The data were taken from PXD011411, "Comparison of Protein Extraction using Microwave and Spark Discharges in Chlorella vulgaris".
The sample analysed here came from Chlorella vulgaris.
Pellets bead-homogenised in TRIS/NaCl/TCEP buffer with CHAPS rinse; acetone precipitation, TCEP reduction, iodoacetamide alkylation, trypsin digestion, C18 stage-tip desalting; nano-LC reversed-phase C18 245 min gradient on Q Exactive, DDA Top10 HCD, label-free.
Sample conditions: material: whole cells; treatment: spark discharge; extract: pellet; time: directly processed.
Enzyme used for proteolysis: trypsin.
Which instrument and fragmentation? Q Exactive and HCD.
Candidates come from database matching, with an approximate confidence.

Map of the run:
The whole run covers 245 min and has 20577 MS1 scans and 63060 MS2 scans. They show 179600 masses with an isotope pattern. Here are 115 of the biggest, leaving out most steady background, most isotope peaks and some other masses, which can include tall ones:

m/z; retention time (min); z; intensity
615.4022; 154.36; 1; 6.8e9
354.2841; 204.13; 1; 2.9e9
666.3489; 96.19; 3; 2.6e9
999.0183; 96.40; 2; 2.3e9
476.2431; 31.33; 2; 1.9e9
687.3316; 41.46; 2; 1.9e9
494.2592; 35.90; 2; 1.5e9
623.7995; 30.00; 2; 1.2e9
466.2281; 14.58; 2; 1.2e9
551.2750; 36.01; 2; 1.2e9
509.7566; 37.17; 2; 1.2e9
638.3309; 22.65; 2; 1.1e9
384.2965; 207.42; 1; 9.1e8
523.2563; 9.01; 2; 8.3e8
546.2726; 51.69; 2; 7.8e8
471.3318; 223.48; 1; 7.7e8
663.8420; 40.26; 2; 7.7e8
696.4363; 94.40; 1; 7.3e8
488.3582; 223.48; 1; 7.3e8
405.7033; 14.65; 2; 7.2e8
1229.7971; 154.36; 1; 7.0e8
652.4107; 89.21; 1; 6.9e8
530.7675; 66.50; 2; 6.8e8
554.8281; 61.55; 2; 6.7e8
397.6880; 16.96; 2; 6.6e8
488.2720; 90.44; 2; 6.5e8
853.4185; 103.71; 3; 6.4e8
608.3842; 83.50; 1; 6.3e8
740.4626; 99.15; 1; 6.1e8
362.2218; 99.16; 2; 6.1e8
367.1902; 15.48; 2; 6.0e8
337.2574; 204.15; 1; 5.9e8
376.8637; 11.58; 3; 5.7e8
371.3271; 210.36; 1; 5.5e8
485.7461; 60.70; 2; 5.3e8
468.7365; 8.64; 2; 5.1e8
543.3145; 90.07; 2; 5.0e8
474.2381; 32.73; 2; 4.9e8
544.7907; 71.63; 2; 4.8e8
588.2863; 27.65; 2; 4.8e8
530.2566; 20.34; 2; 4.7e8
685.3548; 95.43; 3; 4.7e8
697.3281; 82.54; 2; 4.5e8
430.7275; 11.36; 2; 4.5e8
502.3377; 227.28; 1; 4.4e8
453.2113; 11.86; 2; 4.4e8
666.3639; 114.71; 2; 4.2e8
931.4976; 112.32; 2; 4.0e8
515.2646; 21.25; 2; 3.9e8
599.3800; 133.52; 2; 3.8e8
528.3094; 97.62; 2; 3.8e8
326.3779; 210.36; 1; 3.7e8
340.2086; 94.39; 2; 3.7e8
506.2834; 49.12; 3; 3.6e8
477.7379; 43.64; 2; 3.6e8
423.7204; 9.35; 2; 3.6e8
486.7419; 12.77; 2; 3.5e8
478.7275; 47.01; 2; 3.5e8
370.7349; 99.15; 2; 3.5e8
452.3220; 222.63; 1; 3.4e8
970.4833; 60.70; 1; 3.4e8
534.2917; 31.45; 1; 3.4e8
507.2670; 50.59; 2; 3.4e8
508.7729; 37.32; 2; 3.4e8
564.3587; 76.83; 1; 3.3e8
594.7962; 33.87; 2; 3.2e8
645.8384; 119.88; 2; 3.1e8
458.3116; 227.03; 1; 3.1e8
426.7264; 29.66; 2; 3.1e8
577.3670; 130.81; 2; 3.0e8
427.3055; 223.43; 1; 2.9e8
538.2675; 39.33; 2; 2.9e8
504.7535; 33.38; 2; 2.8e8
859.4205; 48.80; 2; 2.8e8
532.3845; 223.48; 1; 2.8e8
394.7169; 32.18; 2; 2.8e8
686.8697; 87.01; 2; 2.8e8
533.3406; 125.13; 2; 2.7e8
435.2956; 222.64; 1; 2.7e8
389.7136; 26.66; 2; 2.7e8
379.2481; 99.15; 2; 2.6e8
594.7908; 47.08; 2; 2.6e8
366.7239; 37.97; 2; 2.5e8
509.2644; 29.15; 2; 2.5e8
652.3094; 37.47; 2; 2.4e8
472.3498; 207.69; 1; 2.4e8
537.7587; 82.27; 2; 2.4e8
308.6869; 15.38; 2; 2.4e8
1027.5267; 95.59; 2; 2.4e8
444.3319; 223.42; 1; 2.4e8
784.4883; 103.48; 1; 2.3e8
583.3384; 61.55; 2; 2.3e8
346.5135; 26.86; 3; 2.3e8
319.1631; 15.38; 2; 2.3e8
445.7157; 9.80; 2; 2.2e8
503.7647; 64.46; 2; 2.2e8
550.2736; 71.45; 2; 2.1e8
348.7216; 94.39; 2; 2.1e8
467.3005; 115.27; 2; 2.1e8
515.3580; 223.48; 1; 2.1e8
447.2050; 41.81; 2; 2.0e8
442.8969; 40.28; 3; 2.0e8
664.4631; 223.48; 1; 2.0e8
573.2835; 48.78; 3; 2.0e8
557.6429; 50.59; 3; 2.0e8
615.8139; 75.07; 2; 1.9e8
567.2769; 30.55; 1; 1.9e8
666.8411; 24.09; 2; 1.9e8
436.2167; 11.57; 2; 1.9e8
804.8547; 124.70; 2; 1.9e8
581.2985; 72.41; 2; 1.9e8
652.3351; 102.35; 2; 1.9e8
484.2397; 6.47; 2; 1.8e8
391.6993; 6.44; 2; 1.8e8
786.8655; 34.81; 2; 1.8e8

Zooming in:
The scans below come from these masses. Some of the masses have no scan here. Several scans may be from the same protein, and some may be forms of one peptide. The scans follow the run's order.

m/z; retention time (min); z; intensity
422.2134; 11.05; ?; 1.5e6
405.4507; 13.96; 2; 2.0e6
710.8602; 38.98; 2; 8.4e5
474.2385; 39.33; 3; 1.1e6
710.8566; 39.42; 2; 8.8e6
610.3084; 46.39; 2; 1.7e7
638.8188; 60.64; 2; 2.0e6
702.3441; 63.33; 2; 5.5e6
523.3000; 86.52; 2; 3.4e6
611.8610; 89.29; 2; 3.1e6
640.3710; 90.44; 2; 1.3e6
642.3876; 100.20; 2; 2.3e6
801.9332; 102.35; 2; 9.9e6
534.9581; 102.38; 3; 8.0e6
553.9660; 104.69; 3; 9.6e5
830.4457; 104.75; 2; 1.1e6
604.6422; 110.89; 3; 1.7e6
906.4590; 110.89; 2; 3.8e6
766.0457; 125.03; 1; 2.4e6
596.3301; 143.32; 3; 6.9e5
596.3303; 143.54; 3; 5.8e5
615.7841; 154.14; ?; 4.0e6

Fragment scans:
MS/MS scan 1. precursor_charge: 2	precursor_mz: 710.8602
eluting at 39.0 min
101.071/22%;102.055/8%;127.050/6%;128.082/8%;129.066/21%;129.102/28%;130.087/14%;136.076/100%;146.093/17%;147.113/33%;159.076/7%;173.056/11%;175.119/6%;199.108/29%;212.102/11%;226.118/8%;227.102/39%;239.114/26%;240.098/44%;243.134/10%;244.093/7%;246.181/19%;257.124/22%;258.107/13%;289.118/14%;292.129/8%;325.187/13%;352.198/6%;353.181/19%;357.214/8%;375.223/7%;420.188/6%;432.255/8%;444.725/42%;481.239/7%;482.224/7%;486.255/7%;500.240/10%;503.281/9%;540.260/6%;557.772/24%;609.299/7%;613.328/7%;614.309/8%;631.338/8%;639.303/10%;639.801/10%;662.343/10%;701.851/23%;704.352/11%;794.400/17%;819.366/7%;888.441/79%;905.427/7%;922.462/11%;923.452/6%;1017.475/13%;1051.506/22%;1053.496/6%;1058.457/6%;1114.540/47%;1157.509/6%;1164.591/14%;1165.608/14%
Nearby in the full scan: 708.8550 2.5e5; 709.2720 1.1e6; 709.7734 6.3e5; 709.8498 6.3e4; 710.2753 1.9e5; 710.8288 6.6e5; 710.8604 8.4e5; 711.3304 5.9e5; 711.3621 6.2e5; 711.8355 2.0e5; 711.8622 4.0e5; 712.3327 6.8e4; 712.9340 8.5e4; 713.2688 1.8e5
Assigned peaks: 147.113 -> y1+, 246.181 -> y2+, 375.223 -> y3+, 503.281 -> y4+, 631.338 -> y5+, 794.400 -> y6+, 922.462 -> y7+, 1051.506 -> y8+, 1164.591 -> y9+, 257.124 -> b2+, 129.102 -> y1-H2O+, 130.087 -> y1-NH3+, 357.214 -> y3-H2O+, 486.255 -> y4-NH3+, 613.328 -> y5-H2O+, 614.309 -> y5-NH3+, 905.427 -> y7-NH3+, 239.114 -> b2-H2O+, 240.098 -> b2-NH3+, 352.198 -> b3-H2O+, 353.181 -> b3-NH3+, 481.239 -> b4-H2O+, 482.224 -> b4-NH3+, 609.299 -> b5-H2O+, 1157.509 -> b9-H2O+, 101.071 -> a1+, 701.851 -> p-H2O++, 243.134 -> internal-IE, 258.107 -> internal-EQ, 292.129 -> internal-QY, 420.188 -> internal-QYQ, 102.055 -> immonium E, 136.076 -> immonium Y
Ranked matches: {"QQIEQYQQEVK": "99%"}
Source protein: ATP synthase subunit alpha, chloroplastic (atpA, P56294)

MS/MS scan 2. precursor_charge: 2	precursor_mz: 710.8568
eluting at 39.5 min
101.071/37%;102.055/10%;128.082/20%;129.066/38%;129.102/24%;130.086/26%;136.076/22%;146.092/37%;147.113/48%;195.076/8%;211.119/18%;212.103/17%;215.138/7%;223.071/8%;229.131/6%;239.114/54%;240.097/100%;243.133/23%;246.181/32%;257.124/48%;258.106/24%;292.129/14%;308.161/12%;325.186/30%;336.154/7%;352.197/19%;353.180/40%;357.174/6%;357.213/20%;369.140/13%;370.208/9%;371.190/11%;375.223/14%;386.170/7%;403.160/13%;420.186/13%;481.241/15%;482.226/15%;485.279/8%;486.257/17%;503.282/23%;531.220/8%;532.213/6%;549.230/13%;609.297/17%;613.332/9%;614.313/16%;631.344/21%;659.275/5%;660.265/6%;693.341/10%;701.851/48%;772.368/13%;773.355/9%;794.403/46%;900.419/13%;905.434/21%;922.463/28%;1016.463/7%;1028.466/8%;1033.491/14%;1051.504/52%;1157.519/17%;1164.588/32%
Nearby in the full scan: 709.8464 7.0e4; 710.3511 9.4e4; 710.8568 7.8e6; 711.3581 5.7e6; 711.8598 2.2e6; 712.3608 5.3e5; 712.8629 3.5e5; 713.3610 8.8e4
Same precursor as scan 1. The peaks in common include scan 1's y2+, y3+, y4+, y5+, y6+, y7+, y8+ and y9+.
Assigned peaks: 147.113 -> y1+, 246.181 -> y2+, 375.223 -> y3+, 503.282 -> y4+, 631.344 -> y5+, 794.403 -> y6+, 922.463 -> y7+, 1051.504 -> y8+, 1164.588 -> y9+, 257.124 -> b2+, 370.208 -> b3+, 129.102 -> y1-H2O+, 130.086 -> y1-NH3+, 357.213 -> y3-H2O+, 486.257 -> y4-NH3+, 613.332 -> y5-H2O+, 614.313 -> y5-NH3+, 905.434 -> y7-NH3+, 1033.491 -> y8-H2O+, 239.114 -> b2-H2O+, 240.097 -> b2-NH3+, 352.197 -> b3-H2O+, 353.180 -> b3-NH3+, 481.241 -> b4-H2O+, 482.226 -> b4-NH3+, 609.297 -> b5-H2O+, 772.368 -> b6-H2O+, 900.419 -> b7-H2O+, 1157.519 -> b9-H2O+, 101.071 -> a1+, 229.131 -> a2+, 701.851 -> p-H2O++, 215.138 -> internal-IE-CO, 243.133 -> internal-IE, 258.106 -> internal-EQ, 292.129 -> internal-QY, 357.174 -> internal-QEV, 371.190 -> internal-QIE, 420.186 -> internal-QYQ, 549.230 -> internal-EQYQ, 102.055 -> immonium E, 136.076 -> immonium Y
Ranked matches: {"QQIEQYQQEVK": "99%"}
Source protein: ATP synthase subunit alpha, chloroplastic (atpA, P56294)

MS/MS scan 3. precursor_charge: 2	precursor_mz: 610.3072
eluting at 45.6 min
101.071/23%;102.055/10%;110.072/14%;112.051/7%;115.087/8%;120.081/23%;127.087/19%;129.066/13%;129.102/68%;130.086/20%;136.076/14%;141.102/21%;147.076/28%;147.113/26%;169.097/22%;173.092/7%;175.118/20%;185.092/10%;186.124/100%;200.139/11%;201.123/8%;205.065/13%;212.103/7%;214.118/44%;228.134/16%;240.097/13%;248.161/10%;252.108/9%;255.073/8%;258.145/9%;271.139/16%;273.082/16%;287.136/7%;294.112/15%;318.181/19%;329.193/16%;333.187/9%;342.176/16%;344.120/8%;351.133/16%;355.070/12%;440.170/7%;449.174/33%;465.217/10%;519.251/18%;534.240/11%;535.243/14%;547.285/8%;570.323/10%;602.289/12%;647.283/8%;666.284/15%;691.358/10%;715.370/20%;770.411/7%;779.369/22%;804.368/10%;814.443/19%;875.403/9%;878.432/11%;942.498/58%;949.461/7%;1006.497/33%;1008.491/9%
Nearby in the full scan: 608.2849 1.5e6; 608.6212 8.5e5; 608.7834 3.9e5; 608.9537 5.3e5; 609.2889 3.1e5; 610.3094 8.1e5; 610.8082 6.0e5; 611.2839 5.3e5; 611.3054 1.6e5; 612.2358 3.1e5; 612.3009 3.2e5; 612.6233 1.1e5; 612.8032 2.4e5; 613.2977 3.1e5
Assigned peaks: 175.118 -> y1+, 333.187 -> y3+, 519.251 -> y5+, 666.284 -> y6+, 779.369 -> y7+, 878.432 -> y8+, 1006.497 -> y10+, 214.118 -> b2+, 271.139 -> b3+, 342.176 -> b4+, 602.289 -> y6-CH4SO+, 715.370 -> y7-CH4SO+, 814.443 -> y8-CH4SO+, 942.498 -> y10-CH4SO+, 186.124 -> a2+, 228.134 -> internal-VGA, 102.055 -> immonium E
Ranked matches: {"NVGAVLM[+15.9949]GEGTR": "99%"}
Source protein: ATP synthase subunit alpha, chloroplastic (atpA, P56294)

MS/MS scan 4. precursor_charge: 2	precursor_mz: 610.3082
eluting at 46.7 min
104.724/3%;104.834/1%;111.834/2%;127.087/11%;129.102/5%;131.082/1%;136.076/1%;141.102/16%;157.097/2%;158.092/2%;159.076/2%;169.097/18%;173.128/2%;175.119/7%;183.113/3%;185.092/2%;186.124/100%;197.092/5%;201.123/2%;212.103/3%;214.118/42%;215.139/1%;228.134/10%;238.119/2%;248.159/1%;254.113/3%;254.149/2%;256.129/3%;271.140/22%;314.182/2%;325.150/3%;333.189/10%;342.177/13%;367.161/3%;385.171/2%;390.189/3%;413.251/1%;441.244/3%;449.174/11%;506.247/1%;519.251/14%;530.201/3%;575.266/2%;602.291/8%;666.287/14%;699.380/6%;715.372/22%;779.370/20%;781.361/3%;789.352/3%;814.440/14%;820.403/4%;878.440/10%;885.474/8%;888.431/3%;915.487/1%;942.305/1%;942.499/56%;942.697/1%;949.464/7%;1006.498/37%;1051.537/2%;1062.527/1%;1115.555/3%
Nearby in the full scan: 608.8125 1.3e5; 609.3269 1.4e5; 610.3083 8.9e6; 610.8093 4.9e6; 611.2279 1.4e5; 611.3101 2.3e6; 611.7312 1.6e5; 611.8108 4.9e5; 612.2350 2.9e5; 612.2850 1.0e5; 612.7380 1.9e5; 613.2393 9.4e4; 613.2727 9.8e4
The same precursor as scan 3. The peaks in common include that scan's b4+, y1+, y3+, y5+, y6+, y7+, y8+ and y10+.
Assigned peaks: 175.119 -> y1+, 333.189 -> y3+, 519.251 -> y5+, 666.287 -> y6+, 779.370 -> y7+, 390.189 -> y7++, 878.440 -> y8+, 1006.498 -> y10+, 214.118 -> b2+, 271.140 -> b3+, 342.177 -> b4+, 441.244 -> b5+, 158.092 -> y1-NH3+, 602.291 -> y6-CH4SO+, 715.372 -> y7-CH4SO+, 814.440 -> y8-CH4SO+, 885.474 -> y9-CH4SO+, 942.499 -> y10-CH4SO+, 197.092 -> b2-NH3+, 254.113 -> b3-NH3+, 325.150 -> b4-NH3+, 186.124 -> a2+, 314.182 -> a4+, 413.251 -> a5+, 129.102 -> internal-VG-CO, 131.082 -> internal-GT-CO, 157.097 -> internal-VG, 159.076 -> internal-GT, 228.134 -> internal-VGA
Ranked matches: {"NVGAVLM[+15.9949]GEGTR": "99%"}
Source protein: ATP synthase subunit alpha, chloroplastic (atpA, P56294)

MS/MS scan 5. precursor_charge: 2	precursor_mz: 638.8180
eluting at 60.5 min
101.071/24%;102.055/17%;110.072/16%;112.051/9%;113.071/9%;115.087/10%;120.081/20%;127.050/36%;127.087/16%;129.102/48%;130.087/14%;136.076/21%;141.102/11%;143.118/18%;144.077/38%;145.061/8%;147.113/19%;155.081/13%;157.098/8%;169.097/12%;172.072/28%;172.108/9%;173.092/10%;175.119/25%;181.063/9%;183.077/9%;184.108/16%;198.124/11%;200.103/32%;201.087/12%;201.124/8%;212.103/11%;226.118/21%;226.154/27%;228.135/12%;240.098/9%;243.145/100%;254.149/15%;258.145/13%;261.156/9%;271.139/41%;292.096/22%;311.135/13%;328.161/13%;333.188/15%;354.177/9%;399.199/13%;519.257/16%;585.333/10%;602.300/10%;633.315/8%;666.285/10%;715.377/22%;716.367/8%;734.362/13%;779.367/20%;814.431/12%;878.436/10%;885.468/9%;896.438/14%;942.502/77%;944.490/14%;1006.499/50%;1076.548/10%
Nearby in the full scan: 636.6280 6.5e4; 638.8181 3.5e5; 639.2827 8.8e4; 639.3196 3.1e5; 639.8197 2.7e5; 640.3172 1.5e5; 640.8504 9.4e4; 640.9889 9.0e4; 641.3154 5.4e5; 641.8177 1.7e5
Compared with scan 4, the neutral mass is about 57.02 Da heavier. Shared peaks include that scan's y1+, y3+, y5+, y6+, y7+, y8+ and y10+. Moved by the same mass: scan 4's b2+ to 271.139, b3+ to 328.161, b4+ to 399.199.
Assigned peaks: 175.119 -> y1+, 333.188 -> y3+, 519.257 -> y5+, 666.285 -> y6+, 779.367 -> y7+, 878.436 -> y8+, 1006.499 -> y10+, 172.072 -> b1+, 271.139 -> b2+, 328.161 -> b3+, 399.199 -> b4+, 715.377 -> y7-CH4SO+, 942.502 -> y10-CH4SO+, 311.135 -> b3-NH3+, 144.077 -> a1+, 243.145 -> a2+, 228.135 -> internal-VGA, 102.055 -> immonium E
Ranked matches: {"[+57.0215]-NVGAVLM[+15.9949]GEGTR": "85%"}
Source protein: ATP synthase subunit alpha, chloroplastic (atpA, P56294)

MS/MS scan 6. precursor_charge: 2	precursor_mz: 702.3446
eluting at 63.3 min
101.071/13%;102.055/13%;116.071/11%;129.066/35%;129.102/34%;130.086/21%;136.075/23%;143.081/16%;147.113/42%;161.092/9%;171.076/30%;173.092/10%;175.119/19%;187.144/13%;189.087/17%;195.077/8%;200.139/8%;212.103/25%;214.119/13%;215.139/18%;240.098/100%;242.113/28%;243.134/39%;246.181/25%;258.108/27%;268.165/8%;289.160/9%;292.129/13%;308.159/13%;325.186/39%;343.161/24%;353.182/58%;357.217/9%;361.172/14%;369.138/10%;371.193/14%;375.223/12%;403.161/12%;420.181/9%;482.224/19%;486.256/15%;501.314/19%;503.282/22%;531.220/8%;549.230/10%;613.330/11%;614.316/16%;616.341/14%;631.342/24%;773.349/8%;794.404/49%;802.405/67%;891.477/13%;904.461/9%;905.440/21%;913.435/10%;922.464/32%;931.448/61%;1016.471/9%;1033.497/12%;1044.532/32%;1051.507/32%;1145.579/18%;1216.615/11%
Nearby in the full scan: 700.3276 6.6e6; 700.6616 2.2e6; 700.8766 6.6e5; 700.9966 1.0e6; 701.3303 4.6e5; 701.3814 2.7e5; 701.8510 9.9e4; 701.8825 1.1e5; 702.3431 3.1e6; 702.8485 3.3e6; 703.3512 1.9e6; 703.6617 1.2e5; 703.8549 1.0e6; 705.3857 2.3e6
Compared with scan 2, this peptide measures about 17.02 Da lighter. The peaks in common include that scan's y1+, y2+, y3+, y4+, y5+, y6+, y7+ and y8+. Shifted by that mass: scan 2's b2+ to 240.098, b3+ to 353.182.
Assigned peaks: 147.113 -> y1+, 246.181 -> y2+, 375.223 -> y3+, 503.282 -> y4+, 631.342 -> y5+, 794.404 -> y6+, 922.464 -> y7+, 1051.507 -> y8+, 240.098 -> b2+, 353.182 -> b3+, 482.224 -> b4+, 773.349 -> b6+, 129.102 -> y1-H2O+, 130.086 -> y1-NH3+, 357.217 -> y3-H2O+, 486.256 -> y4-NH3+, 613.330 -> y5-H2O+, 614.316 -> y5-NH3+, 905.440 -> y7-NH3+, 1033.497 -> y8-H2O+, 212.103 -> a2+, 325.186 -> a3+, 215.139 -> internal-IE-CO, 243.134 -> internal-IE, 258.108 -> internal-EQ, 292.129 -> internal-QY, 371.193 -> internal-QIE, 549.230 -> internal-EQYQ, 101.071 -> immonium Q, 102.055 -> immonium E, 136.075 -> immonium Y
Ranked matches: {"[-17.0265]-QQIEQYQQEVK": "99%"}
Source protein: ATP synthase subunit alpha, chloroplastic (atpA, P56294)

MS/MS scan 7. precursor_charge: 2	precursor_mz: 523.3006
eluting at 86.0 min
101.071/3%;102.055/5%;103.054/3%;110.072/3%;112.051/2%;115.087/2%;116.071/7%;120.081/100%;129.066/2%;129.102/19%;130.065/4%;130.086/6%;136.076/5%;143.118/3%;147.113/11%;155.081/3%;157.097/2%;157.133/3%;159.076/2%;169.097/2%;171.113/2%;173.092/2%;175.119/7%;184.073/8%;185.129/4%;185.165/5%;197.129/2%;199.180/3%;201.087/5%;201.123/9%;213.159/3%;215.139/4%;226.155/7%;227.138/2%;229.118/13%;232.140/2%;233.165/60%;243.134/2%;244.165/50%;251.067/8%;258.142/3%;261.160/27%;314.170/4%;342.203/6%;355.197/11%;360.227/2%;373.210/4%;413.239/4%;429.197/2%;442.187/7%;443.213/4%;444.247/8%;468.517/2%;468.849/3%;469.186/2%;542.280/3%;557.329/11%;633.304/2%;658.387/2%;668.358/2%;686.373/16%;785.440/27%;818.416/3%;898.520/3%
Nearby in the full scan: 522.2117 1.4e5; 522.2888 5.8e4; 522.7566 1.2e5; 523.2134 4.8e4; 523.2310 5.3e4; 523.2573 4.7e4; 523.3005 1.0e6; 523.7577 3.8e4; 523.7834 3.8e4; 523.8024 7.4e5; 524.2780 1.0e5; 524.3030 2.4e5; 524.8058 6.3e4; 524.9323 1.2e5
Assigned peaks: 147.113 -> y1+, 244.165 -> y2+, 373.210 -> y3+, 444.247 -> y4+, 557.329 -> y5+, 686.373 -> y6+, 785.440 -> y7+, 898.520 -> y8+, 261.160 -> b2+, 360.227 -> b3+, 129.102 -> y1-H2O+, 130.086 -> y1-NH3+, 226.155 -> y2-H2O+, 227.138 -> y2-NH3+, 355.197 -> y3-H2O+, 668.358 -> y6-H2O+, 233.165 -> a2+, 157.133 -> internal-IA-CO, 173.092 -> internal-AE-CO, 185.129 -> internal-IA, 185.165 -> internal-LV-CO, 201.087 -> internal-AE, 201.123 -> internal-VE-CO, 213.159 -> internal-LV, 215.139 -> internal-EI-CO, 229.118 -> internal-VE, 243.134 -> internal-EI, 314.170 -> internal-EIA, 342.203 -> internal-LVE, 413.239 -> internal-VEIA, 443.213 -> internal-EIAE, 102.055 -> immonium E, 120.081 -> immonium F
Ranked matches: {"FLVEIAEPK": "99%"}
Source protein: Uncharacterized protein (D9Q98_000929, A0A9D4TYY5)

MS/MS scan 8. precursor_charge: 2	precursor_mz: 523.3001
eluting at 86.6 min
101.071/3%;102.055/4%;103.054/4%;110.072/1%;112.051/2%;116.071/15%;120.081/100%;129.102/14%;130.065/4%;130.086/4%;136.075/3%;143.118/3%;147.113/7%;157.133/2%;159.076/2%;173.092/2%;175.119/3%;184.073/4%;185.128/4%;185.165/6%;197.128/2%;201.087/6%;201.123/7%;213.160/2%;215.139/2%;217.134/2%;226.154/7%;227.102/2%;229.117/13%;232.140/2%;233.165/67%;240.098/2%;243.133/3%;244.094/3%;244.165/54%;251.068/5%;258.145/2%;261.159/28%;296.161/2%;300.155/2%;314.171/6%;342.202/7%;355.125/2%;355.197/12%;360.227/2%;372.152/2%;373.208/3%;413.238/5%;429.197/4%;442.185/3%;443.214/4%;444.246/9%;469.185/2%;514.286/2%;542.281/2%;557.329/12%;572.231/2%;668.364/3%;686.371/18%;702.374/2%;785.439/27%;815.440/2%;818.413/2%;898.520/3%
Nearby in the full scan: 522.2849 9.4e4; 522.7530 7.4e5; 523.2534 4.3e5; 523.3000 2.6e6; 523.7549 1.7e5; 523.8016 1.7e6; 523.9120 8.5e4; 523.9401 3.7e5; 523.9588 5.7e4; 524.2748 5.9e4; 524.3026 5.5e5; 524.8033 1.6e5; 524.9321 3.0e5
The same precursor as scan 7. Recurring here: that scan's y1+, y2+, y3+, y4+, y5+, y6+, y7+ and y8+.
Assigned peaks: 147.113 -> y1+, 244.165 -> y2+, 373.208 -> y3+, 444.246 -> y4+, 557.329 -> y5+, 686.371 -> y6+, 785.439 -> y7+, 898.520 -> y8+, 261.159 -> b2+, 360.227 -> b3+, 129.102 -> y1-H2O+, 130.086 -> y1-NH3+, 226.154 -> y2-H2O+, 355.197 -> y3-H2O+, 668.364 -> y6-H2O+, 233.165 -> a2+, 157.133 -> internal-IA-CO, 173.092 -> internal-AE-CO, 185.128 -> internal-IA, 185.165 -> internal-LV-CO, 201.087 -> internal-AE, 201.123 -> internal-VE-CO, 213.160 -> internal-LV, 215.139 -> internal-EI-CO, 227.102 -> internal-EP, 229.117 -> internal-VE, 243.133 -> internal-EI, 296.161 -> internal-EIA-H2O, 314.171 -> internal-EIA, 342.202 -> internal-LVE, 413.238 -> internal-VEIA, 443.214 -> internal-EIAE, 102.055 -> immonium E, 120.081 -> immonium F
Ranked matches: {"FLVEIAEPK": "99%"}
Source protein: Uncharacterized protein (D9Q98_000929, A0A9D4TYY5)

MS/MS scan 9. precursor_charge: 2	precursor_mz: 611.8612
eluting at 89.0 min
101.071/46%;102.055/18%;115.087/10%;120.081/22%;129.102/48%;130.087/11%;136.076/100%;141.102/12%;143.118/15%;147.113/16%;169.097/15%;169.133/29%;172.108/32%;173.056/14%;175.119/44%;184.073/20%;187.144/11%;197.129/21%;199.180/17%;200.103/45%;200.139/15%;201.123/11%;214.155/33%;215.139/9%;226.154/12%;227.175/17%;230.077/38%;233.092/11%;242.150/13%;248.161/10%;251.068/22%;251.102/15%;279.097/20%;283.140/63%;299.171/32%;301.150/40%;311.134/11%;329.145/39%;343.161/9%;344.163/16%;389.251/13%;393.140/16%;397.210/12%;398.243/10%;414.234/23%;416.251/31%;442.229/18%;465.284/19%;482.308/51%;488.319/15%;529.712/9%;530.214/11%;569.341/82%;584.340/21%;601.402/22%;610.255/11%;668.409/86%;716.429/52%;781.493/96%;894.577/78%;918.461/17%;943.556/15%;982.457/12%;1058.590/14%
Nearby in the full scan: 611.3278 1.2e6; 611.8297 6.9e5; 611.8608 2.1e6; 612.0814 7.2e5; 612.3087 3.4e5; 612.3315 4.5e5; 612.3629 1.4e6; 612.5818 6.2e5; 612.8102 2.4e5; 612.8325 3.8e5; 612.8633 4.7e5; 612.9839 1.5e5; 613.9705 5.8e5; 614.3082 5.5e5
Assigned peaks: 175.119 -> y1+, 482.308 -> y4+, 569.341 -> y5+, 668.409 -> y6+, 781.493 -> y7+, 894.577 -> y8+, 173.056 -> b2+, 230.077 -> b3+, 329.145 -> b4+, 442.229 -> b5+, 465.284 -> y4-NH3+, 488.319 -> y9-H2O++, 311.134 -> b4-H2O+, 301.150 -> a4+, 414.234 -> a5+
Ranked matches: {"GDGVILVSPPLR": "99%"}
Source protein: Sm domain-containing protein (D9Q98_004711, A0A9D4TRI0)

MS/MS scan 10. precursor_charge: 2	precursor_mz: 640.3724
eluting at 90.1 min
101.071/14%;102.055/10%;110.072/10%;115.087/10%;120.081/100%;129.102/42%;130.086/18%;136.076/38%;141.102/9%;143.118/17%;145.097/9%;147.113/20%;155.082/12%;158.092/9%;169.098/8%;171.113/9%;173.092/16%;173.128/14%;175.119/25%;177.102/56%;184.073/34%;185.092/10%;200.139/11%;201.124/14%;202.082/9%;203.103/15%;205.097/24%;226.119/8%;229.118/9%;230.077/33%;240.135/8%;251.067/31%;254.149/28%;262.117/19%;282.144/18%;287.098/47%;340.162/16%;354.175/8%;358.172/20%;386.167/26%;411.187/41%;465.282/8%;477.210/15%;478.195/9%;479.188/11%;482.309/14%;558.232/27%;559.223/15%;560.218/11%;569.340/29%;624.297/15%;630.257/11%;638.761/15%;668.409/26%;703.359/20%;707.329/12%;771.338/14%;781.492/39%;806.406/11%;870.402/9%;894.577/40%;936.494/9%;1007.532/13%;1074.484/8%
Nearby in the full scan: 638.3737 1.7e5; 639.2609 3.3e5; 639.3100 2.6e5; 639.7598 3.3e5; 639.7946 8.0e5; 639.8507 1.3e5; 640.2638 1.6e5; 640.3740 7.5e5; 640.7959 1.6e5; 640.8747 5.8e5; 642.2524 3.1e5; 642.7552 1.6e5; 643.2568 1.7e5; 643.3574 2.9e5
Relative to scan 9, the neutral mass is about 57.02 Da heavier. Recurring here: scan 9's y1+, y4+, y5+, y6+, y7+ and y8+. Moved by the same mass: scan 9's b2+ to 230.077, b3+ to 287.098, b4+ to 386.167.
Assigned peaks: 175.119 -> y1+, 482.309 -> y4+, 569.340 -> y5+, 668.409 -> y6+, 781.492 -> y7+, 894.577 -> y8+, 230.077 -> b2+, 287.098 -> b3+, 386.167 -> b4+, 158.092 -> y1-NH3+, 465.282 -> y4-NH3+, 202.082 -> a2+, 358.172 -> a4+, 282.144 -> internal-SPP
Ranked matches: {"[+57.0215]-GDGVILVSPPLR": "70%"}
Source protein: Sm domain-containing protein (D9Q98_004711, A0A9D4TRI0), if the peptide is right

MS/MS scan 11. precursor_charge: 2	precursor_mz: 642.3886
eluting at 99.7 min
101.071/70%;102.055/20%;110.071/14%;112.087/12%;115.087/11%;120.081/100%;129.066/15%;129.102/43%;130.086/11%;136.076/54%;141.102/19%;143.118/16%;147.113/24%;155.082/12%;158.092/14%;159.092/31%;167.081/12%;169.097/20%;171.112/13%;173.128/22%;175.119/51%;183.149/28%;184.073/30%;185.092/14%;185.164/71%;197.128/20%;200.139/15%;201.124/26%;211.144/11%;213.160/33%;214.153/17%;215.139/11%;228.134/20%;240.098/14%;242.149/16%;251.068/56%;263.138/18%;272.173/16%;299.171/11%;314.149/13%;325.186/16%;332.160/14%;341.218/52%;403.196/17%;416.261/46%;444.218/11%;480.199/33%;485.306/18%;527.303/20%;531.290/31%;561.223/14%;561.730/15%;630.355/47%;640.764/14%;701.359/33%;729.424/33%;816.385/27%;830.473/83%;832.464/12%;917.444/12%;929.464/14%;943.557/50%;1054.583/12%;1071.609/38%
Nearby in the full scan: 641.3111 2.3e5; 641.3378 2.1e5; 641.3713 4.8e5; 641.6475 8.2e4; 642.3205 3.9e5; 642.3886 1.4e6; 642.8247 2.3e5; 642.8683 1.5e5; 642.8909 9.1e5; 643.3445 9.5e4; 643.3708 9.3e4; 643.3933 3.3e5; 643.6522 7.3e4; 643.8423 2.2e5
Assigned peaks: 175.119 -> y1+, 416.261 -> y4+, 531.290 -> y5+, 630.355 -> y6+, 729.424 -> y7+, 830.473 -> y8+, 943.557 -> y9+, 1071.609 -> y10+, 213.160 -> b2+, 341.218 -> b3+, 158.092 -> y1-NH3+, 1054.583 -> y10-NH3+, 527.303 -> y10-H2O++, 185.164 -> a2+, 242.149 -> internal-LAG, 101.071 -> immonium Q, 112.087 -> immonium R-NH3
Ranked matches: {"LVQLTVVDLAGR": "99%"}
Source protein: Uncharacterized protein (D9Q98_000929, A0A9D4TYY5)

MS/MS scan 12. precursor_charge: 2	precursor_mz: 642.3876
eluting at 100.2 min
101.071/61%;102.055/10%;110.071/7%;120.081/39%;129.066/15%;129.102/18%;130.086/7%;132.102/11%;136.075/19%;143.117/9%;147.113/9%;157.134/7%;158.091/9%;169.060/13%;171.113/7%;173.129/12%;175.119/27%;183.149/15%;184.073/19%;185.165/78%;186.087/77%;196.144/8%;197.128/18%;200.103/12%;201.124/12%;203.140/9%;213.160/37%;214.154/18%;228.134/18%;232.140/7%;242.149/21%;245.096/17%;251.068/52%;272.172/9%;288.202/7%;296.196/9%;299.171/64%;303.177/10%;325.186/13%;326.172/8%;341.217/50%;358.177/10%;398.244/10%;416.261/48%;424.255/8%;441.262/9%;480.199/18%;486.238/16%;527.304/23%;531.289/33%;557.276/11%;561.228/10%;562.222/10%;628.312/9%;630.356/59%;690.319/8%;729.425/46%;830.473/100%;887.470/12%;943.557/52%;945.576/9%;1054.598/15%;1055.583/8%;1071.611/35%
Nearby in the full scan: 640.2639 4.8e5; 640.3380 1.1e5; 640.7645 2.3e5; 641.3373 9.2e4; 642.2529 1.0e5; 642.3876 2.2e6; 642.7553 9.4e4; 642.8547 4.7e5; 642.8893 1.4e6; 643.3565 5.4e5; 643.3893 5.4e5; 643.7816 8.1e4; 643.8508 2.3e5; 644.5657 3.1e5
Same precursor as scan 11. Recurring here: scan 11's y1+, y4+, y5+, y6+, y7+, y8+, y9+ and y10+.
Assigned peaks: 175.119 -> y1+, 232.140 -> y2+, 303.177 -> y3+, 416.261 -> y4+, 531.289 -> y5+, 630.356 -> y6+, 729.425 -> y7+, 830.473 -> y8+, 943.557 -> y9+, 1071.611 -> y10+, 213.160 -> b2+, 341.217 -> b3+, 158.091 -> y1-NH3+, 527.304 -> y10-H2O++, 185.165 -> a2+, 129.066 -> internal-AG, 173.129 -> internal-TV-CO, 201.124 -> internal-TV, 214.154 -> internal-QL-CO, 228.134 -> internal-VQ, 242.149 -> internal-QL, 101.071 -> immonium Q
Ranked matches: {"LVQLTVVDLAGR": "99%"}
Source protein: Uncharacterized protein (D9Q98_000929, A0A9D4TYY5)

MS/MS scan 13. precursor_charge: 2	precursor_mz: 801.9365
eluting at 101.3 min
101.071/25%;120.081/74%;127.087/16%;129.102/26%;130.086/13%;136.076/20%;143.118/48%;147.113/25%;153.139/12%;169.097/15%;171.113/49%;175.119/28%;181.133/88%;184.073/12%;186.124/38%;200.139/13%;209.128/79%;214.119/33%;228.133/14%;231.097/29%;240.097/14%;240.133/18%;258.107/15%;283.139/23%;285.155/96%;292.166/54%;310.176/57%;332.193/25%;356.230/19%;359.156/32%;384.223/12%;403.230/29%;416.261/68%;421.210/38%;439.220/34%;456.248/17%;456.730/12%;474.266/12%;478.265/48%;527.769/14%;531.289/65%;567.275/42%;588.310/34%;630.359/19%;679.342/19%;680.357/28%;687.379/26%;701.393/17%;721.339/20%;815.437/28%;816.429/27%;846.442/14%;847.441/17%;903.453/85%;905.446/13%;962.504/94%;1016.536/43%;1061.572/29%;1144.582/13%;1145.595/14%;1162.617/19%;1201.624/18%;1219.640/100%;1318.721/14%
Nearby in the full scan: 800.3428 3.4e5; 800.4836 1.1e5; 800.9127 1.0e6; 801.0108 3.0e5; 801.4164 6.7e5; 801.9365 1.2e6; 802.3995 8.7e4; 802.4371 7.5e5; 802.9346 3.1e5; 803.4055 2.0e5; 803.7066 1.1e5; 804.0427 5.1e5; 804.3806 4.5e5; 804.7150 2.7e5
Assigned peaks: 175.119 -> y1+, 416.261 -> y4+, 531.289 -> y5+, 588.310 -> y6+, 687.379 -> y7+, 815.437 -> y8+, 962.504 -> y9+, 1061.572 -> y10+, 1162.617 -> y11+, 1219.640 -> y12+, 1318.721 -> y13+, 171.113 -> b2+, 285.155 -> b3+, 384.223 -> b4+, 1145.595 -> y11-NH3+, 1201.624 -> y12-H2O+, 143.118 -> a2+, 356.230 -> a4+, 101.071 -> immonium Q, 120.081 -> immonium F
Ranked matches: {"AVNVGTVFQVGDGIAR": "99%"}
Source protein: ATP synthase subunit alpha, chloroplastic (atpA, P56294)

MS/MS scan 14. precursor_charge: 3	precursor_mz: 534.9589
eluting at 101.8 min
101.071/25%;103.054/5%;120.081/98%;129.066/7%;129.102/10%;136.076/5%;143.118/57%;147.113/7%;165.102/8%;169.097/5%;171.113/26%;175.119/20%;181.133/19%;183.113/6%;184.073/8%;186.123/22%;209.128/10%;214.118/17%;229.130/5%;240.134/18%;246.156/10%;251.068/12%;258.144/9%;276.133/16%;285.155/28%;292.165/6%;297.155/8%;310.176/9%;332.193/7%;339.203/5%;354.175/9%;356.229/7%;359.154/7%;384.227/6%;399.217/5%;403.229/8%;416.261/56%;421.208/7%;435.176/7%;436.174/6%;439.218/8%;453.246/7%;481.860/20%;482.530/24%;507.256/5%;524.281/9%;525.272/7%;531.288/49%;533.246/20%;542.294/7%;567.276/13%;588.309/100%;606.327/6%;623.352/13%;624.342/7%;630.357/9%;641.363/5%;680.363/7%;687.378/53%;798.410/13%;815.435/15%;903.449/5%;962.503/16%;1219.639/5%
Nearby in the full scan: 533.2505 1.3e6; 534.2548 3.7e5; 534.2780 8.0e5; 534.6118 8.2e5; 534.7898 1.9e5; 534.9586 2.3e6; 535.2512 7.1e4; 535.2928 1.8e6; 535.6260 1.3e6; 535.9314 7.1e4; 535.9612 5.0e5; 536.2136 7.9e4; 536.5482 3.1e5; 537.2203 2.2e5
Same neutral mass as scan 13, in a different charge state. Shared peaks include scan 13's y1+, y4+, y5+, y6+, y7+, y8+, y9+ and y12+.
Assigned peaks: 175.119 -> y1+, 246.156 -> y2+, 416.261 -> y4+, 531.288 -> y5+, 588.309 -> y6+, 687.378 -> y7+, 815.435 -> y8+, 962.503 -> y9+, 1219.639 -> y12+, 171.113 -> b2+, 285.155 -> b3+, 384.227 -> b4+, 542.294 -> b6+, 641.363 -> b7+, 229.130 -> y2-NH3+, 798.410 -> y8-NH3+, 399.217 -> y8-H2O++, 524.281 -> b6-H2O+, 623.352 -> b7-H2O+, 143.118 -> a2+, 356.229 -> a4+, 186.123 -> internal-VN-CO, 214.118 -> internal-VN, 240.134 -> internal-VGT-H2O, 258.144 -> internal-VGT, 276.133 -> internal-FQ, 101.071 -> immonium Q, 120.081 -> immonium F
Ranked matches: {"AVNVGTVFQVGDGIAR": "99%"}
Source protein: ATP synthase subunit alpha, chloroplastic (atpA, P56294)

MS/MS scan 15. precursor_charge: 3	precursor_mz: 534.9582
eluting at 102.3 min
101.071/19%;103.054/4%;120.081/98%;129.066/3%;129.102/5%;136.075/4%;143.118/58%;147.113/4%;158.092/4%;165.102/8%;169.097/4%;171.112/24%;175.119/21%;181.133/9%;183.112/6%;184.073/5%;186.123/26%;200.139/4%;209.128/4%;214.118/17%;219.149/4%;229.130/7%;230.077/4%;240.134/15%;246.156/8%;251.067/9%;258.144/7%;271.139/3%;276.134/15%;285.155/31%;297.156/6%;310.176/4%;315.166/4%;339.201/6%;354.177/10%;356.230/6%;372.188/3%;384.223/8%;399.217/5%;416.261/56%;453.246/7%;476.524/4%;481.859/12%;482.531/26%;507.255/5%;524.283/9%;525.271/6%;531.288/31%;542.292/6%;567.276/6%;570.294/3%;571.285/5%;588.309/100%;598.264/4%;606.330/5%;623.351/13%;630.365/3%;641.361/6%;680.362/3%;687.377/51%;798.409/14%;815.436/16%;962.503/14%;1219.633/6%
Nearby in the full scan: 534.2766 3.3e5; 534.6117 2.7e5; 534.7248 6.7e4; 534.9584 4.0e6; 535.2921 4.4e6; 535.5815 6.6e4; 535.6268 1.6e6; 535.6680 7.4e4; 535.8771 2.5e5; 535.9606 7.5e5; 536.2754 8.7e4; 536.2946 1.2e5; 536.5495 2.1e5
Same precursor as scan 14. Shared peaks include scan 14's y2+, y4+, y5+, y6+, y7+, y8+, y9+ and y12+.
Assigned peaks: 175.119 -> y1+, 246.156 -> y2+, 416.261 -> y4+, 531.288 -> y5+, 588.309 -> y6+, 687.377 -> y7+, 815.436 -> y8+, 962.503 -> y9+, 1219.633 -> y12+, 171.112 -> b2+, 285.155 -> b3+, 384.223 -> b4+, 542.292 -> b6+, 641.361 -> b7+, 158.092 -> y1-NH3+, 229.130 -> y2-NH3+, 570.294 -> y6-H2O+, 571.285 -> y6-NH3+, 798.409 -> y8-NH3+, 399.217 -> y8-H2O++, 524.283 -> b6-H2O+, 525.271 -> b6-NH3+, 623.351 -> b7-H2O+, 143.118 -> a2+, 356.230 -> a4+, 186.123 -> internal-VN-CO, 214.118 -> internal-VN, 230.077 -> internal-GDG, 240.134 -> internal-VGT-H2O, 258.144 -> internal-VGT, 271.139 -> internal-NVG, 276.134 -> internal-FQ, 372.188 -> internal-NVGT, 101.071 -> immonium Q, 120.081 -> immonium F
Ranked matches: {"AVNVGTVFQVGDGIAR": "99%"}
Source protein: ATP synthase subunit alpha, chloroplastic (atpA, P56294)

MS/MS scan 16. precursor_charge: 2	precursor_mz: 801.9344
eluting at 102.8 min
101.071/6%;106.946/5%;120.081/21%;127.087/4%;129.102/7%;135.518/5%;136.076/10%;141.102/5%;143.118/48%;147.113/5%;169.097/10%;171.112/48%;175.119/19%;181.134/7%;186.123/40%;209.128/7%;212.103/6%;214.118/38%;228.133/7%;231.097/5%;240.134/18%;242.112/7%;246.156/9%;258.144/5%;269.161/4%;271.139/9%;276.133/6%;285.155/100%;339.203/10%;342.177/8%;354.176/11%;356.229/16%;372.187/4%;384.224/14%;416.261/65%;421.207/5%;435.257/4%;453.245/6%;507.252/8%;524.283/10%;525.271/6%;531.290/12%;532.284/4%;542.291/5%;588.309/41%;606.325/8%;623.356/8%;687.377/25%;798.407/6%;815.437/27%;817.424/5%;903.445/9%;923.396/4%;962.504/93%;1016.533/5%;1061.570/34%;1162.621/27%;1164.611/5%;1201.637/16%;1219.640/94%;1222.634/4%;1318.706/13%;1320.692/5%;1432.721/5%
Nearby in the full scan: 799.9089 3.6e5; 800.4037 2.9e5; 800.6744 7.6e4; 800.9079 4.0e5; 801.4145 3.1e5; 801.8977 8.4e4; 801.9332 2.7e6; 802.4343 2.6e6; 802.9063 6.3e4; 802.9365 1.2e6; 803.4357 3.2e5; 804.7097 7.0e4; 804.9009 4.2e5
The same neutral mass as scan 14, in a different charge state. Recurring here: that scan's y2+, y4+, y5+, y6+, y7+, y8+, y9+ and y12+.
Assigned peaks: 175.119 -> y1+, 246.156 -> y2+, 416.261 -> y4+, 531.290 -> y5+, 588.309 -> y6+, 687.377 -> y7+, 815.437 -> y8+, 962.504 -> y9+, 1061.570 -> y10+, 1162.621 -> y11+, 1219.640 -> y12+, 1318.706 -> y13+, 171.112 -> b2+, 285.155 -> b3+, 384.224 -> b4+, 542.291 -> b6+, 798.407 -> y8-NH3+, 1201.637 -> y12-H2O+, 524.283 -> b6-H2O+, 525.271 -> b6-NH3+, 623.356 -> b7-H2O+, 143.118 -> a2+, 356.229 -> a4+, 186.123 -> internal-VN-CO, 214.118 -> internal-VN, 228.133 -> internal-QV, 240.134 -> internal-VGT-H2O, 258.144 -> internal-VGT, 271.139 -> internal-NVG, 276.133 -> internal-FQ, 372.187 -> internal-NVGT, 101.071 -> immonium Q, 120.081 -> immonium F
Ranked matches: {"AVNVGTVFQVGDGIAR": "99%"}
Source protein: ATP synthase subunit alpha, chloroplastic (atpA, P56294)

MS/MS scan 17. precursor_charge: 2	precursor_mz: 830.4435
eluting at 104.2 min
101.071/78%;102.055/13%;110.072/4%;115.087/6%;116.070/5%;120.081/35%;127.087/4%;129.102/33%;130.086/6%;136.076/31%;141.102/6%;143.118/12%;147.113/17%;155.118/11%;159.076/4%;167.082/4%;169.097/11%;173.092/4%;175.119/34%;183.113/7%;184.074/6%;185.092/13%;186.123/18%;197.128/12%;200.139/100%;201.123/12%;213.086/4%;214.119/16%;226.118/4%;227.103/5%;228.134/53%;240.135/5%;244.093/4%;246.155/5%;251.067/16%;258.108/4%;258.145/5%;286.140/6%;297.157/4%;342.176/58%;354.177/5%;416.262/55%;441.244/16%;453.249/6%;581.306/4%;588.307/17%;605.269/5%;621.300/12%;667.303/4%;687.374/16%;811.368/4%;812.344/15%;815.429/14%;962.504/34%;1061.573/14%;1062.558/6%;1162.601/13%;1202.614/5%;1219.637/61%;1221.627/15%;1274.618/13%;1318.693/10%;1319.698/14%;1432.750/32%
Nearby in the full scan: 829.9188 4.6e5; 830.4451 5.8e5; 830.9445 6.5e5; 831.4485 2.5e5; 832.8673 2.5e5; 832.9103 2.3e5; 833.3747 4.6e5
Compared with scan 13, this peptide measures about 57.01 Da heavier. The peaks in common include scan 13's y6+, y7+, y8+, y9+, y10+, y11+, y12+ and y13+. Shifted by that mass: scan 13's b2+ to 228.134, b3+ to 342.176, b4+ to 441.244.
Assigned peaks: 175.119 -> y1+, 246.155 -> y2+, 416.262 -> y4+, 588.307 -> y6+, 687.374 -> y7+, 815.429 -> y8+, 962.504 -> y9+, 1061.573 -> y10+, 1162.601 -> y11+, 1219.637 -> y12+, 1318.693 -> y13+, 1432.750 -> y14+, 228.134 -> b2+, 342.176 -> b3+, 441.244 -> b4+, 1202.614 -> y12-NH3+, 581.306 -> b6-H2O+, 101.071 -> a1+, 200.139 -> a2+, 159.076 -> internal-GT, 183.113 -> internal-TV-H2O, 186.123 -> internal-VN-CO, 201.123 -> internal-TV, 214.119 -> internal-VN, 240.135 -> internal-VGT-H2O, 258.145 -> internal-VGT, 286.140 -> internal-DGI, 120.081 -> immonium F, 1319.698 -> y13+ 13C
Ranked matches: {"[+57.0215]-AVNVGTVFQVGDGIAR": "70%"}
Source protein: ATP synthase subunit alpha, chloroplastic (atpA, P56294), if the peptide is right

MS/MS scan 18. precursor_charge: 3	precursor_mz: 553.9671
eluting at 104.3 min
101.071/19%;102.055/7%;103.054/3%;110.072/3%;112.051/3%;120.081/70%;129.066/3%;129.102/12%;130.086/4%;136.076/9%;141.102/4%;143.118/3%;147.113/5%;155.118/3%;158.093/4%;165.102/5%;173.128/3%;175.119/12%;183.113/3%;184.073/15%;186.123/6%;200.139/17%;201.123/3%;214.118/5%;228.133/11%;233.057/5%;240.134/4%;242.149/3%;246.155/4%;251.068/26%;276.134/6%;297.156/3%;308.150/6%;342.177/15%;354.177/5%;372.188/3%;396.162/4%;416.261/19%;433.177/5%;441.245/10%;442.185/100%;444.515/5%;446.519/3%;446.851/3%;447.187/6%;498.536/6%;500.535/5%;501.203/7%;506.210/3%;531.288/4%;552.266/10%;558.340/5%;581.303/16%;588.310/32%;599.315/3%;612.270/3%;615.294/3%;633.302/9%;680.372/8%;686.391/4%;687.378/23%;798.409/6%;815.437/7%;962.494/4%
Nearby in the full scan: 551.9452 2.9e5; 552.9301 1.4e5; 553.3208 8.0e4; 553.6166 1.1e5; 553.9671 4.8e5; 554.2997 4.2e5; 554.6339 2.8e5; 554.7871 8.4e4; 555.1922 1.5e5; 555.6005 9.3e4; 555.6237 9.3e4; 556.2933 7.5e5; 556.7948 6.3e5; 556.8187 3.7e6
Relative to scan 13, this peptide measures about 57.02 Da heavier. Recurring here: scan 13's y1+, y4+, y5+, y6+, y7+ and y8+. Shifted by that mass: scan 13's b2+ to 228.133, b3+ to 342.177, b4+ to 441.245.
Assigned peaks: 175.119 -> y1+, 246.155 -> y2+, 416.261 -> y4+, 531.288 -> y5+, 588.310 -> y6+, 687.378 -> y7+, 815.437 -> y8+, 129.066 -> b1+, 228.133 -> b2+, 342.177 -> b3+, 441.245 -> b4+, 599.315 -> b6+, 158.093 -> y1-NH3+, 798.409 -> y8-NH3+, 581.303 -> b6-H2O+, 680.372 -> b7-H2O+, 101.071 -> a1+, 200.139 -> a2+, 173.128 -> internal-TV-CO, 183.113 -> internal-TV-H2O, 186.123 -> internal-VN-CO, 201.123 -> internal-TV, 214.118 -> internal-VN, 242.149 -> internal-GIA, 276.134 -> internal-FQ, 372.188 -> internal-NVGT, 120.081 -> immonium F
Ranked matches: {"[+57.0215]-AVNVGTVFQVGDGIAR": "90%"}
Source protein: ATP synthase subunit alpha, chloroplastic (atpA, P56294)

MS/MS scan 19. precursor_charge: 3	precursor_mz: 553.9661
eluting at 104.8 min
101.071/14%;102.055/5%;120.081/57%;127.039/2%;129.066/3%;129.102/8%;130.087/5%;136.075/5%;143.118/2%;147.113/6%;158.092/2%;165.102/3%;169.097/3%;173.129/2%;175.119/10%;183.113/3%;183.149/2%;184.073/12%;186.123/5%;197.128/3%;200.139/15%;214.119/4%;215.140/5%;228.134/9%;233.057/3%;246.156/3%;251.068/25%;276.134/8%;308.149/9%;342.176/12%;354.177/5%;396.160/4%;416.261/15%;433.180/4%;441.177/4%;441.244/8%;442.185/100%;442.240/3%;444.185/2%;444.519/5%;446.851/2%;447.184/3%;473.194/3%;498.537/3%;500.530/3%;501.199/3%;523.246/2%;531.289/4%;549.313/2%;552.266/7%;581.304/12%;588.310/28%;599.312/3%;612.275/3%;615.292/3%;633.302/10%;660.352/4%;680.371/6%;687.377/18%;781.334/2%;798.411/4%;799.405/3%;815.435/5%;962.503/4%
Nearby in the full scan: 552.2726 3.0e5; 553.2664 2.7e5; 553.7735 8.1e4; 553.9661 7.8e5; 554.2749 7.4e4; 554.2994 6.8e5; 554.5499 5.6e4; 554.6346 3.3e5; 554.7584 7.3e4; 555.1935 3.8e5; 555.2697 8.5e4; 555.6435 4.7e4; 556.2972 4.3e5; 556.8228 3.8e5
The same precursor as scan 18. Shared peaks include scan 18's b6+, y1+, y2+, y4+, y5+, y6+, y7+ and y8+.
Assigned peaks: 175.119 -> y1+, 246.156 -> y2+, 416.261 -> y4+, 531.289 -> y5+, 588.310 -> y6+, 687.377 -> y7+, 815.435 -> y8+, 962.503 -> y9+, 129.066 -> b1+, 228.134 -> b2+, 342.176 -> b3+, 441.244 -> b4+, 599.312 -> b6+, 158.092 -> y1-NH3+, 798.411 -> y8-NH3+, 581.304 -> b6-H2O+, 680.371 -> b7-H2O+, 101.071 -> a1+, 200.139 -> a2+, 186.123 -> internal-VN-CO, 214.119 -> internal-VN, 276.134 -> internal-FQ, 120.081 -> immonium F
Ranked matches: {"[+57.0215]-AVNVGTVFQVGDGIAR": "90%"}
Source protein: ATP synthase subunit alpha, chloroplastic (atpA, P56294)

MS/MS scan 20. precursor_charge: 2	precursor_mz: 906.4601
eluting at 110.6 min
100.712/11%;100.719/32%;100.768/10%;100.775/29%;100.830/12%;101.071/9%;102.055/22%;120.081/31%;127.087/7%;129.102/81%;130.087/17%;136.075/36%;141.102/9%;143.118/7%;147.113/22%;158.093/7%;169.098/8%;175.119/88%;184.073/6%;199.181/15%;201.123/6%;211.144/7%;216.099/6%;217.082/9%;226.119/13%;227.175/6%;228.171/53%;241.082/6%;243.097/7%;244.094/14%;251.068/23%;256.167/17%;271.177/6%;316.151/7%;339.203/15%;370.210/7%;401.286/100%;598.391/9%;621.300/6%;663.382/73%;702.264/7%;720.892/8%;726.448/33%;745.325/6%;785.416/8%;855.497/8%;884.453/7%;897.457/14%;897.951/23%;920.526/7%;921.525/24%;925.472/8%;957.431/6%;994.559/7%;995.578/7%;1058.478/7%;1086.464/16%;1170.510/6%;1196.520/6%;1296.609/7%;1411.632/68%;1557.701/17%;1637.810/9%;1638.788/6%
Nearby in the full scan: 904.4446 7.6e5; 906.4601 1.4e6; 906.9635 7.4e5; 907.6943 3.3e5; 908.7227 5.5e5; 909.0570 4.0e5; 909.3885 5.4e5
Assigned peaks: 175.119 -> y1+, 401.286 -> y3+, 726.448 -> y6+, 855.497 -> y7+, 663.382 -> y11++, 720.892 -> y12++, 785.416 -> y13++, 243.097 -> b2+, 702.264 -> b6+, 957.431 -> b8+, 1086.464 -> b9+, 1296.609 -> b11+, 1411.632 -> b12+, 1637.810 -> b14+, 158.093 -> y1-NH3+, 271.177 -> y2-NH3+, 994.559 -> y8-NH3+, 1058.478 -> a9+, 897.457 -> p-H2O++, 897.951 -> p-NH3++, 199.181 -> internal-LI-CO, 201.123 -> internal-TV, 211.144 -> internal-PL, 216.099 -> internal-NT, 227.175 -> internal-LI, 102.055 -> immonium E
Ranked matches: {"[+42.0106]-AEEDNTVREPLDLIR": "99%"}
Source protein: Sm domain-containing protein (D9Q98_004711, A0A9D4TRI0)

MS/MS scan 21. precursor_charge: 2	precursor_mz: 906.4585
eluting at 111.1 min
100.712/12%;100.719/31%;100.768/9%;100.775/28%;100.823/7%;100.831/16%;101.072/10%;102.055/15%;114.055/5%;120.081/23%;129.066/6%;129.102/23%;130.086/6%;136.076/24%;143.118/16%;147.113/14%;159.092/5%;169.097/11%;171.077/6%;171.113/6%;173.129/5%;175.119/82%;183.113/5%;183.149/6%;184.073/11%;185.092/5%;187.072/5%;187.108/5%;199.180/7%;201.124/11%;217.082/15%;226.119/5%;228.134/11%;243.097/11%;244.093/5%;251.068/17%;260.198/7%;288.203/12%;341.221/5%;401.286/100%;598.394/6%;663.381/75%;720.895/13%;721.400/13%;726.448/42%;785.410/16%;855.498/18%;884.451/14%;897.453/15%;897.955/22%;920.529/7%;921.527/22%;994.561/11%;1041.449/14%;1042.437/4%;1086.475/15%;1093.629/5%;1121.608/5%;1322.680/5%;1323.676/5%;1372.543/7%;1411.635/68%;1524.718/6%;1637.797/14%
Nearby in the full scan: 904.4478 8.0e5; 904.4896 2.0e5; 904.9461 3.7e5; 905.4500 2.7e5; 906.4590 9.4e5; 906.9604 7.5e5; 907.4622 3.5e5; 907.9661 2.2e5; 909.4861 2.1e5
The same precursor as scan 20. The peaks in common include that scan's b14+, y1+, y3+, y6+, y7+, y11++, y12++ and y13++.
Assigned peaks: 175.119 -> y1+, 288.203 -> y2+, 401.286 -> y3+, 726.448 -> y6+, 855.498 -> y7+, 663.381 -> y11++, 720.895 -> y12++, 785.410 -> y13++, 114.055 -> b1+, 243.097 -> b2+, 1086.475 -> b9+, 1411.635 -> b12+, 1524.718 -> b13+, 1637.797 -> b14+, 994.561 -> y8-NH3+, 1093.629 -> y9-NH3+, 897.453 -> p-H2O++, 897.955 -> p-NH3++, 173.129 -> internal-TV-CO, 183.113 -> internal-TV-H2O, 201.124 -> internal-TV, 102.055 -> immonium E, 721.400 -> y12++ 13C
Ranked matches: {"[+42.0106]-AEEDNTVREPLDLIR": "99%"}
Source protein: Sm domain-containing protein (D9Q98_004711, A0A9D4TRI0)

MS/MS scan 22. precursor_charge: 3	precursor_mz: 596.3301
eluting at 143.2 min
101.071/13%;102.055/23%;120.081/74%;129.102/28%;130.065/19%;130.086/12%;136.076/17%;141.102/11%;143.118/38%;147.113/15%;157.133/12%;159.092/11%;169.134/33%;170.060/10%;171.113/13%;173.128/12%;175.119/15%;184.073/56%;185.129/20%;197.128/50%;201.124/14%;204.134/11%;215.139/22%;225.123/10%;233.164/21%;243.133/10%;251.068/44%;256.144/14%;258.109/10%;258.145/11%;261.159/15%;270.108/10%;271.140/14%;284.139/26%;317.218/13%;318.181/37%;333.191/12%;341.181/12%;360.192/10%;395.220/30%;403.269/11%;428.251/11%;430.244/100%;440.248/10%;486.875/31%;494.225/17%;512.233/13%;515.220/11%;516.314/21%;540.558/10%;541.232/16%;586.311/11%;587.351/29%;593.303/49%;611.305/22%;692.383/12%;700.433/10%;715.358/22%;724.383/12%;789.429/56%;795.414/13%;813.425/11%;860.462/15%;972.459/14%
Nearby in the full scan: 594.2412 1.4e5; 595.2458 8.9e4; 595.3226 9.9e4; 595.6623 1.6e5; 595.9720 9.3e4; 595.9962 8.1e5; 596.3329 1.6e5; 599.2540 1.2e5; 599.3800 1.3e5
Assigned peaks: 147.113 -> y1+, 333.191 -> y2+, 430.244 -> y3+, 593.303 -> y4+, 692.383 -> y5+, 789.429 -> y6+, 395.220 -> y6++, 860.462 -> y7+, 243.133 -> b2+, 813.425 -> b8+, 129.102 -> y1-H2O+, 130.086 -> y1-NH3+, 225.123 -> b2-H2O+, 512.233 -> b5-H2O+, 611.305 -> b6-H2O+, 724.383 -> b7-H2O+, 795.414 -> b8-H2O+, 102.055 -> a1+, 215.139 -> a2+, 258.145 -> internal-GTV, 360.192 -> internal-PVY, 136.076 -> immonium Y, 159.092 -> immonium W
Ranked matches: {"ELEGTVLALAPVYPWK isolated at M+1": "99%"}
Source protein: Uncharacterized protein (D9Q98_000929, A0A9D4TYY5)

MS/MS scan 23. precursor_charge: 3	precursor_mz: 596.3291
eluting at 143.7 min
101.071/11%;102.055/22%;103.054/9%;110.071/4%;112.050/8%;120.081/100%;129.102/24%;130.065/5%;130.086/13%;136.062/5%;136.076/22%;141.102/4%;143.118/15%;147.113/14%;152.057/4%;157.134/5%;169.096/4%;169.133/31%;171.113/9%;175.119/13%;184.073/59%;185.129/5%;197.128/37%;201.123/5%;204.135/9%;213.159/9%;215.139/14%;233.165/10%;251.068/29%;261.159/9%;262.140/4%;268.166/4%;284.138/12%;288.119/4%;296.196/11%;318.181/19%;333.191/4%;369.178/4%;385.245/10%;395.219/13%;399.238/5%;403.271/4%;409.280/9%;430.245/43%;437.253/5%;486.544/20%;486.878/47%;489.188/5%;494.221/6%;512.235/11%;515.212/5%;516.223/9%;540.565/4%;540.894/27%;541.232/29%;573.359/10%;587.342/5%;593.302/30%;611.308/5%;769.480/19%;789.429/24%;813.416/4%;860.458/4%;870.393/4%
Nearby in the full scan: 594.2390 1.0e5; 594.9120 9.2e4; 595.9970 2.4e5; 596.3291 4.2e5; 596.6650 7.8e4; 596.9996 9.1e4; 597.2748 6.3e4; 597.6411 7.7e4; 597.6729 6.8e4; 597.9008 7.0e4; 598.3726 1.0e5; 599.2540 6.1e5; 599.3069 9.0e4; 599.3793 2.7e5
Assigned peaks: 147.113 -> y1+, 333.191 -> y2+, 430.245 -> y3+, 593.302 -> y4+, 789.429 -> y6+, 395.219 -> y6++, 860.458 -> y7+, 129.102 -> y1-H2O+, 130.086 -> y1-NH3+, 512.235 -> b5-H2O+, 611.308 -> b6-H2O+, 102.055 -> a1+, 215.139 -> a2+, 268.166 -> internal-APV, 288.119 -> internal-EGT, 385.245 -> internal-TVLA, 136.076 -> immonium Y
Ranked matches: {"ELEGTVLALAPVYPWK isolated at M+1": "85%"}
Source protein: Uncharacterized protein (D9Q98_000929, A0A9D4TYY5)

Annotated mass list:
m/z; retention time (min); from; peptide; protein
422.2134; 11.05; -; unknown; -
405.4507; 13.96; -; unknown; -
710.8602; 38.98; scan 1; QQIEQYQQEVK; atpA
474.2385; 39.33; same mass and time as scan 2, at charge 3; QQIEQYQQEVK; atpA
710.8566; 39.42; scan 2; QQIEQYQQEVK; atpA
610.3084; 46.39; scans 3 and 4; NVGAVLM[+15.9949]GEGTR; atpA
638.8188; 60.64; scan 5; [+57.0215]-NVGAVLM[+15.9949]GEGTR; atpA
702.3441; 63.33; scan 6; [-17.0265]-QQIEQYQQEVK; atpA
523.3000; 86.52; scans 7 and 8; FLVEIAEPK; Uncharacterized protein (A0A9D4TYY5)
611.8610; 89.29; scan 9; GDGVILVSPPLR; Sm domain-containing protein (A0A9D4TRI0)
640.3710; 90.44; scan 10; [+57.0215]-GDGVILVSPPLR (uncertain); Sm domain-containing protein (A0A9D4TRI0), if the peptide is right
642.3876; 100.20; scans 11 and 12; LVQLTVVDLAGR; Uncharacterized protein (A0A9D4TYY5)
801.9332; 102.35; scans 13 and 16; AVNVGTVFQVGDGIAR; atpA
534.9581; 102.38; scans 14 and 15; AVNVGTVFQVGDGIAR; atpA
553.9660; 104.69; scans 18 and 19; [+57.0215]-AVNVGTVFQVGDGIAR; atpA
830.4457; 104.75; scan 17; [+57.0215]-AVNVGTVFQVGDGIAR (uncertain); atpA, if the peptide is right
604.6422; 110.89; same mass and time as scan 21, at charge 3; [+42.0106]-AEEDNTVREPLDLIR; Sm domain-containing protein (A0A9D4TRI0)
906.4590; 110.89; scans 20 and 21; [+42.0106]-AEEDNTVREPLDLIR; Sm domain-containing protein (A0A9D4TRI0)
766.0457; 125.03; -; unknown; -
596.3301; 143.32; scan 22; ELEGTVLALAPVYPWK isolated at M+1; Uncharacterized protein (A0A9D4TYY5)
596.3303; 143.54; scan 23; ELEGTVLALAPVYPWK isolated at M+1; Uncharacterized protein (A0A9D4TYY5)
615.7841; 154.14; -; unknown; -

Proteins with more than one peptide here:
- Scans 1, 2, 3, 4, 5, 6, 13, 14, 15, 16, 18 and 19: 3 peptides of ATP synthase subunit alpha, chloroplastic (atpA, P56294). These scans cover residues 15-41 and 71-82 of its 506 residues. Scan 17 may belong here too.
- Scans 7, 8, 11, 12, 22 and 23: 3 peptides of Uncharacterized protein (D9Q98_000929, A0A9D4TYY5). These scans cover residues 31-42, 104-112 and 129-144 of its 146 residues.
- Scans 9, 20 and 21: 2 peptides of Sm domain-containing protein (D9Q98_004711, A0A9D4TRI0). These scans cover residues 2-16 and 83-94 of its 95 residues. Scan 10 may belong here too.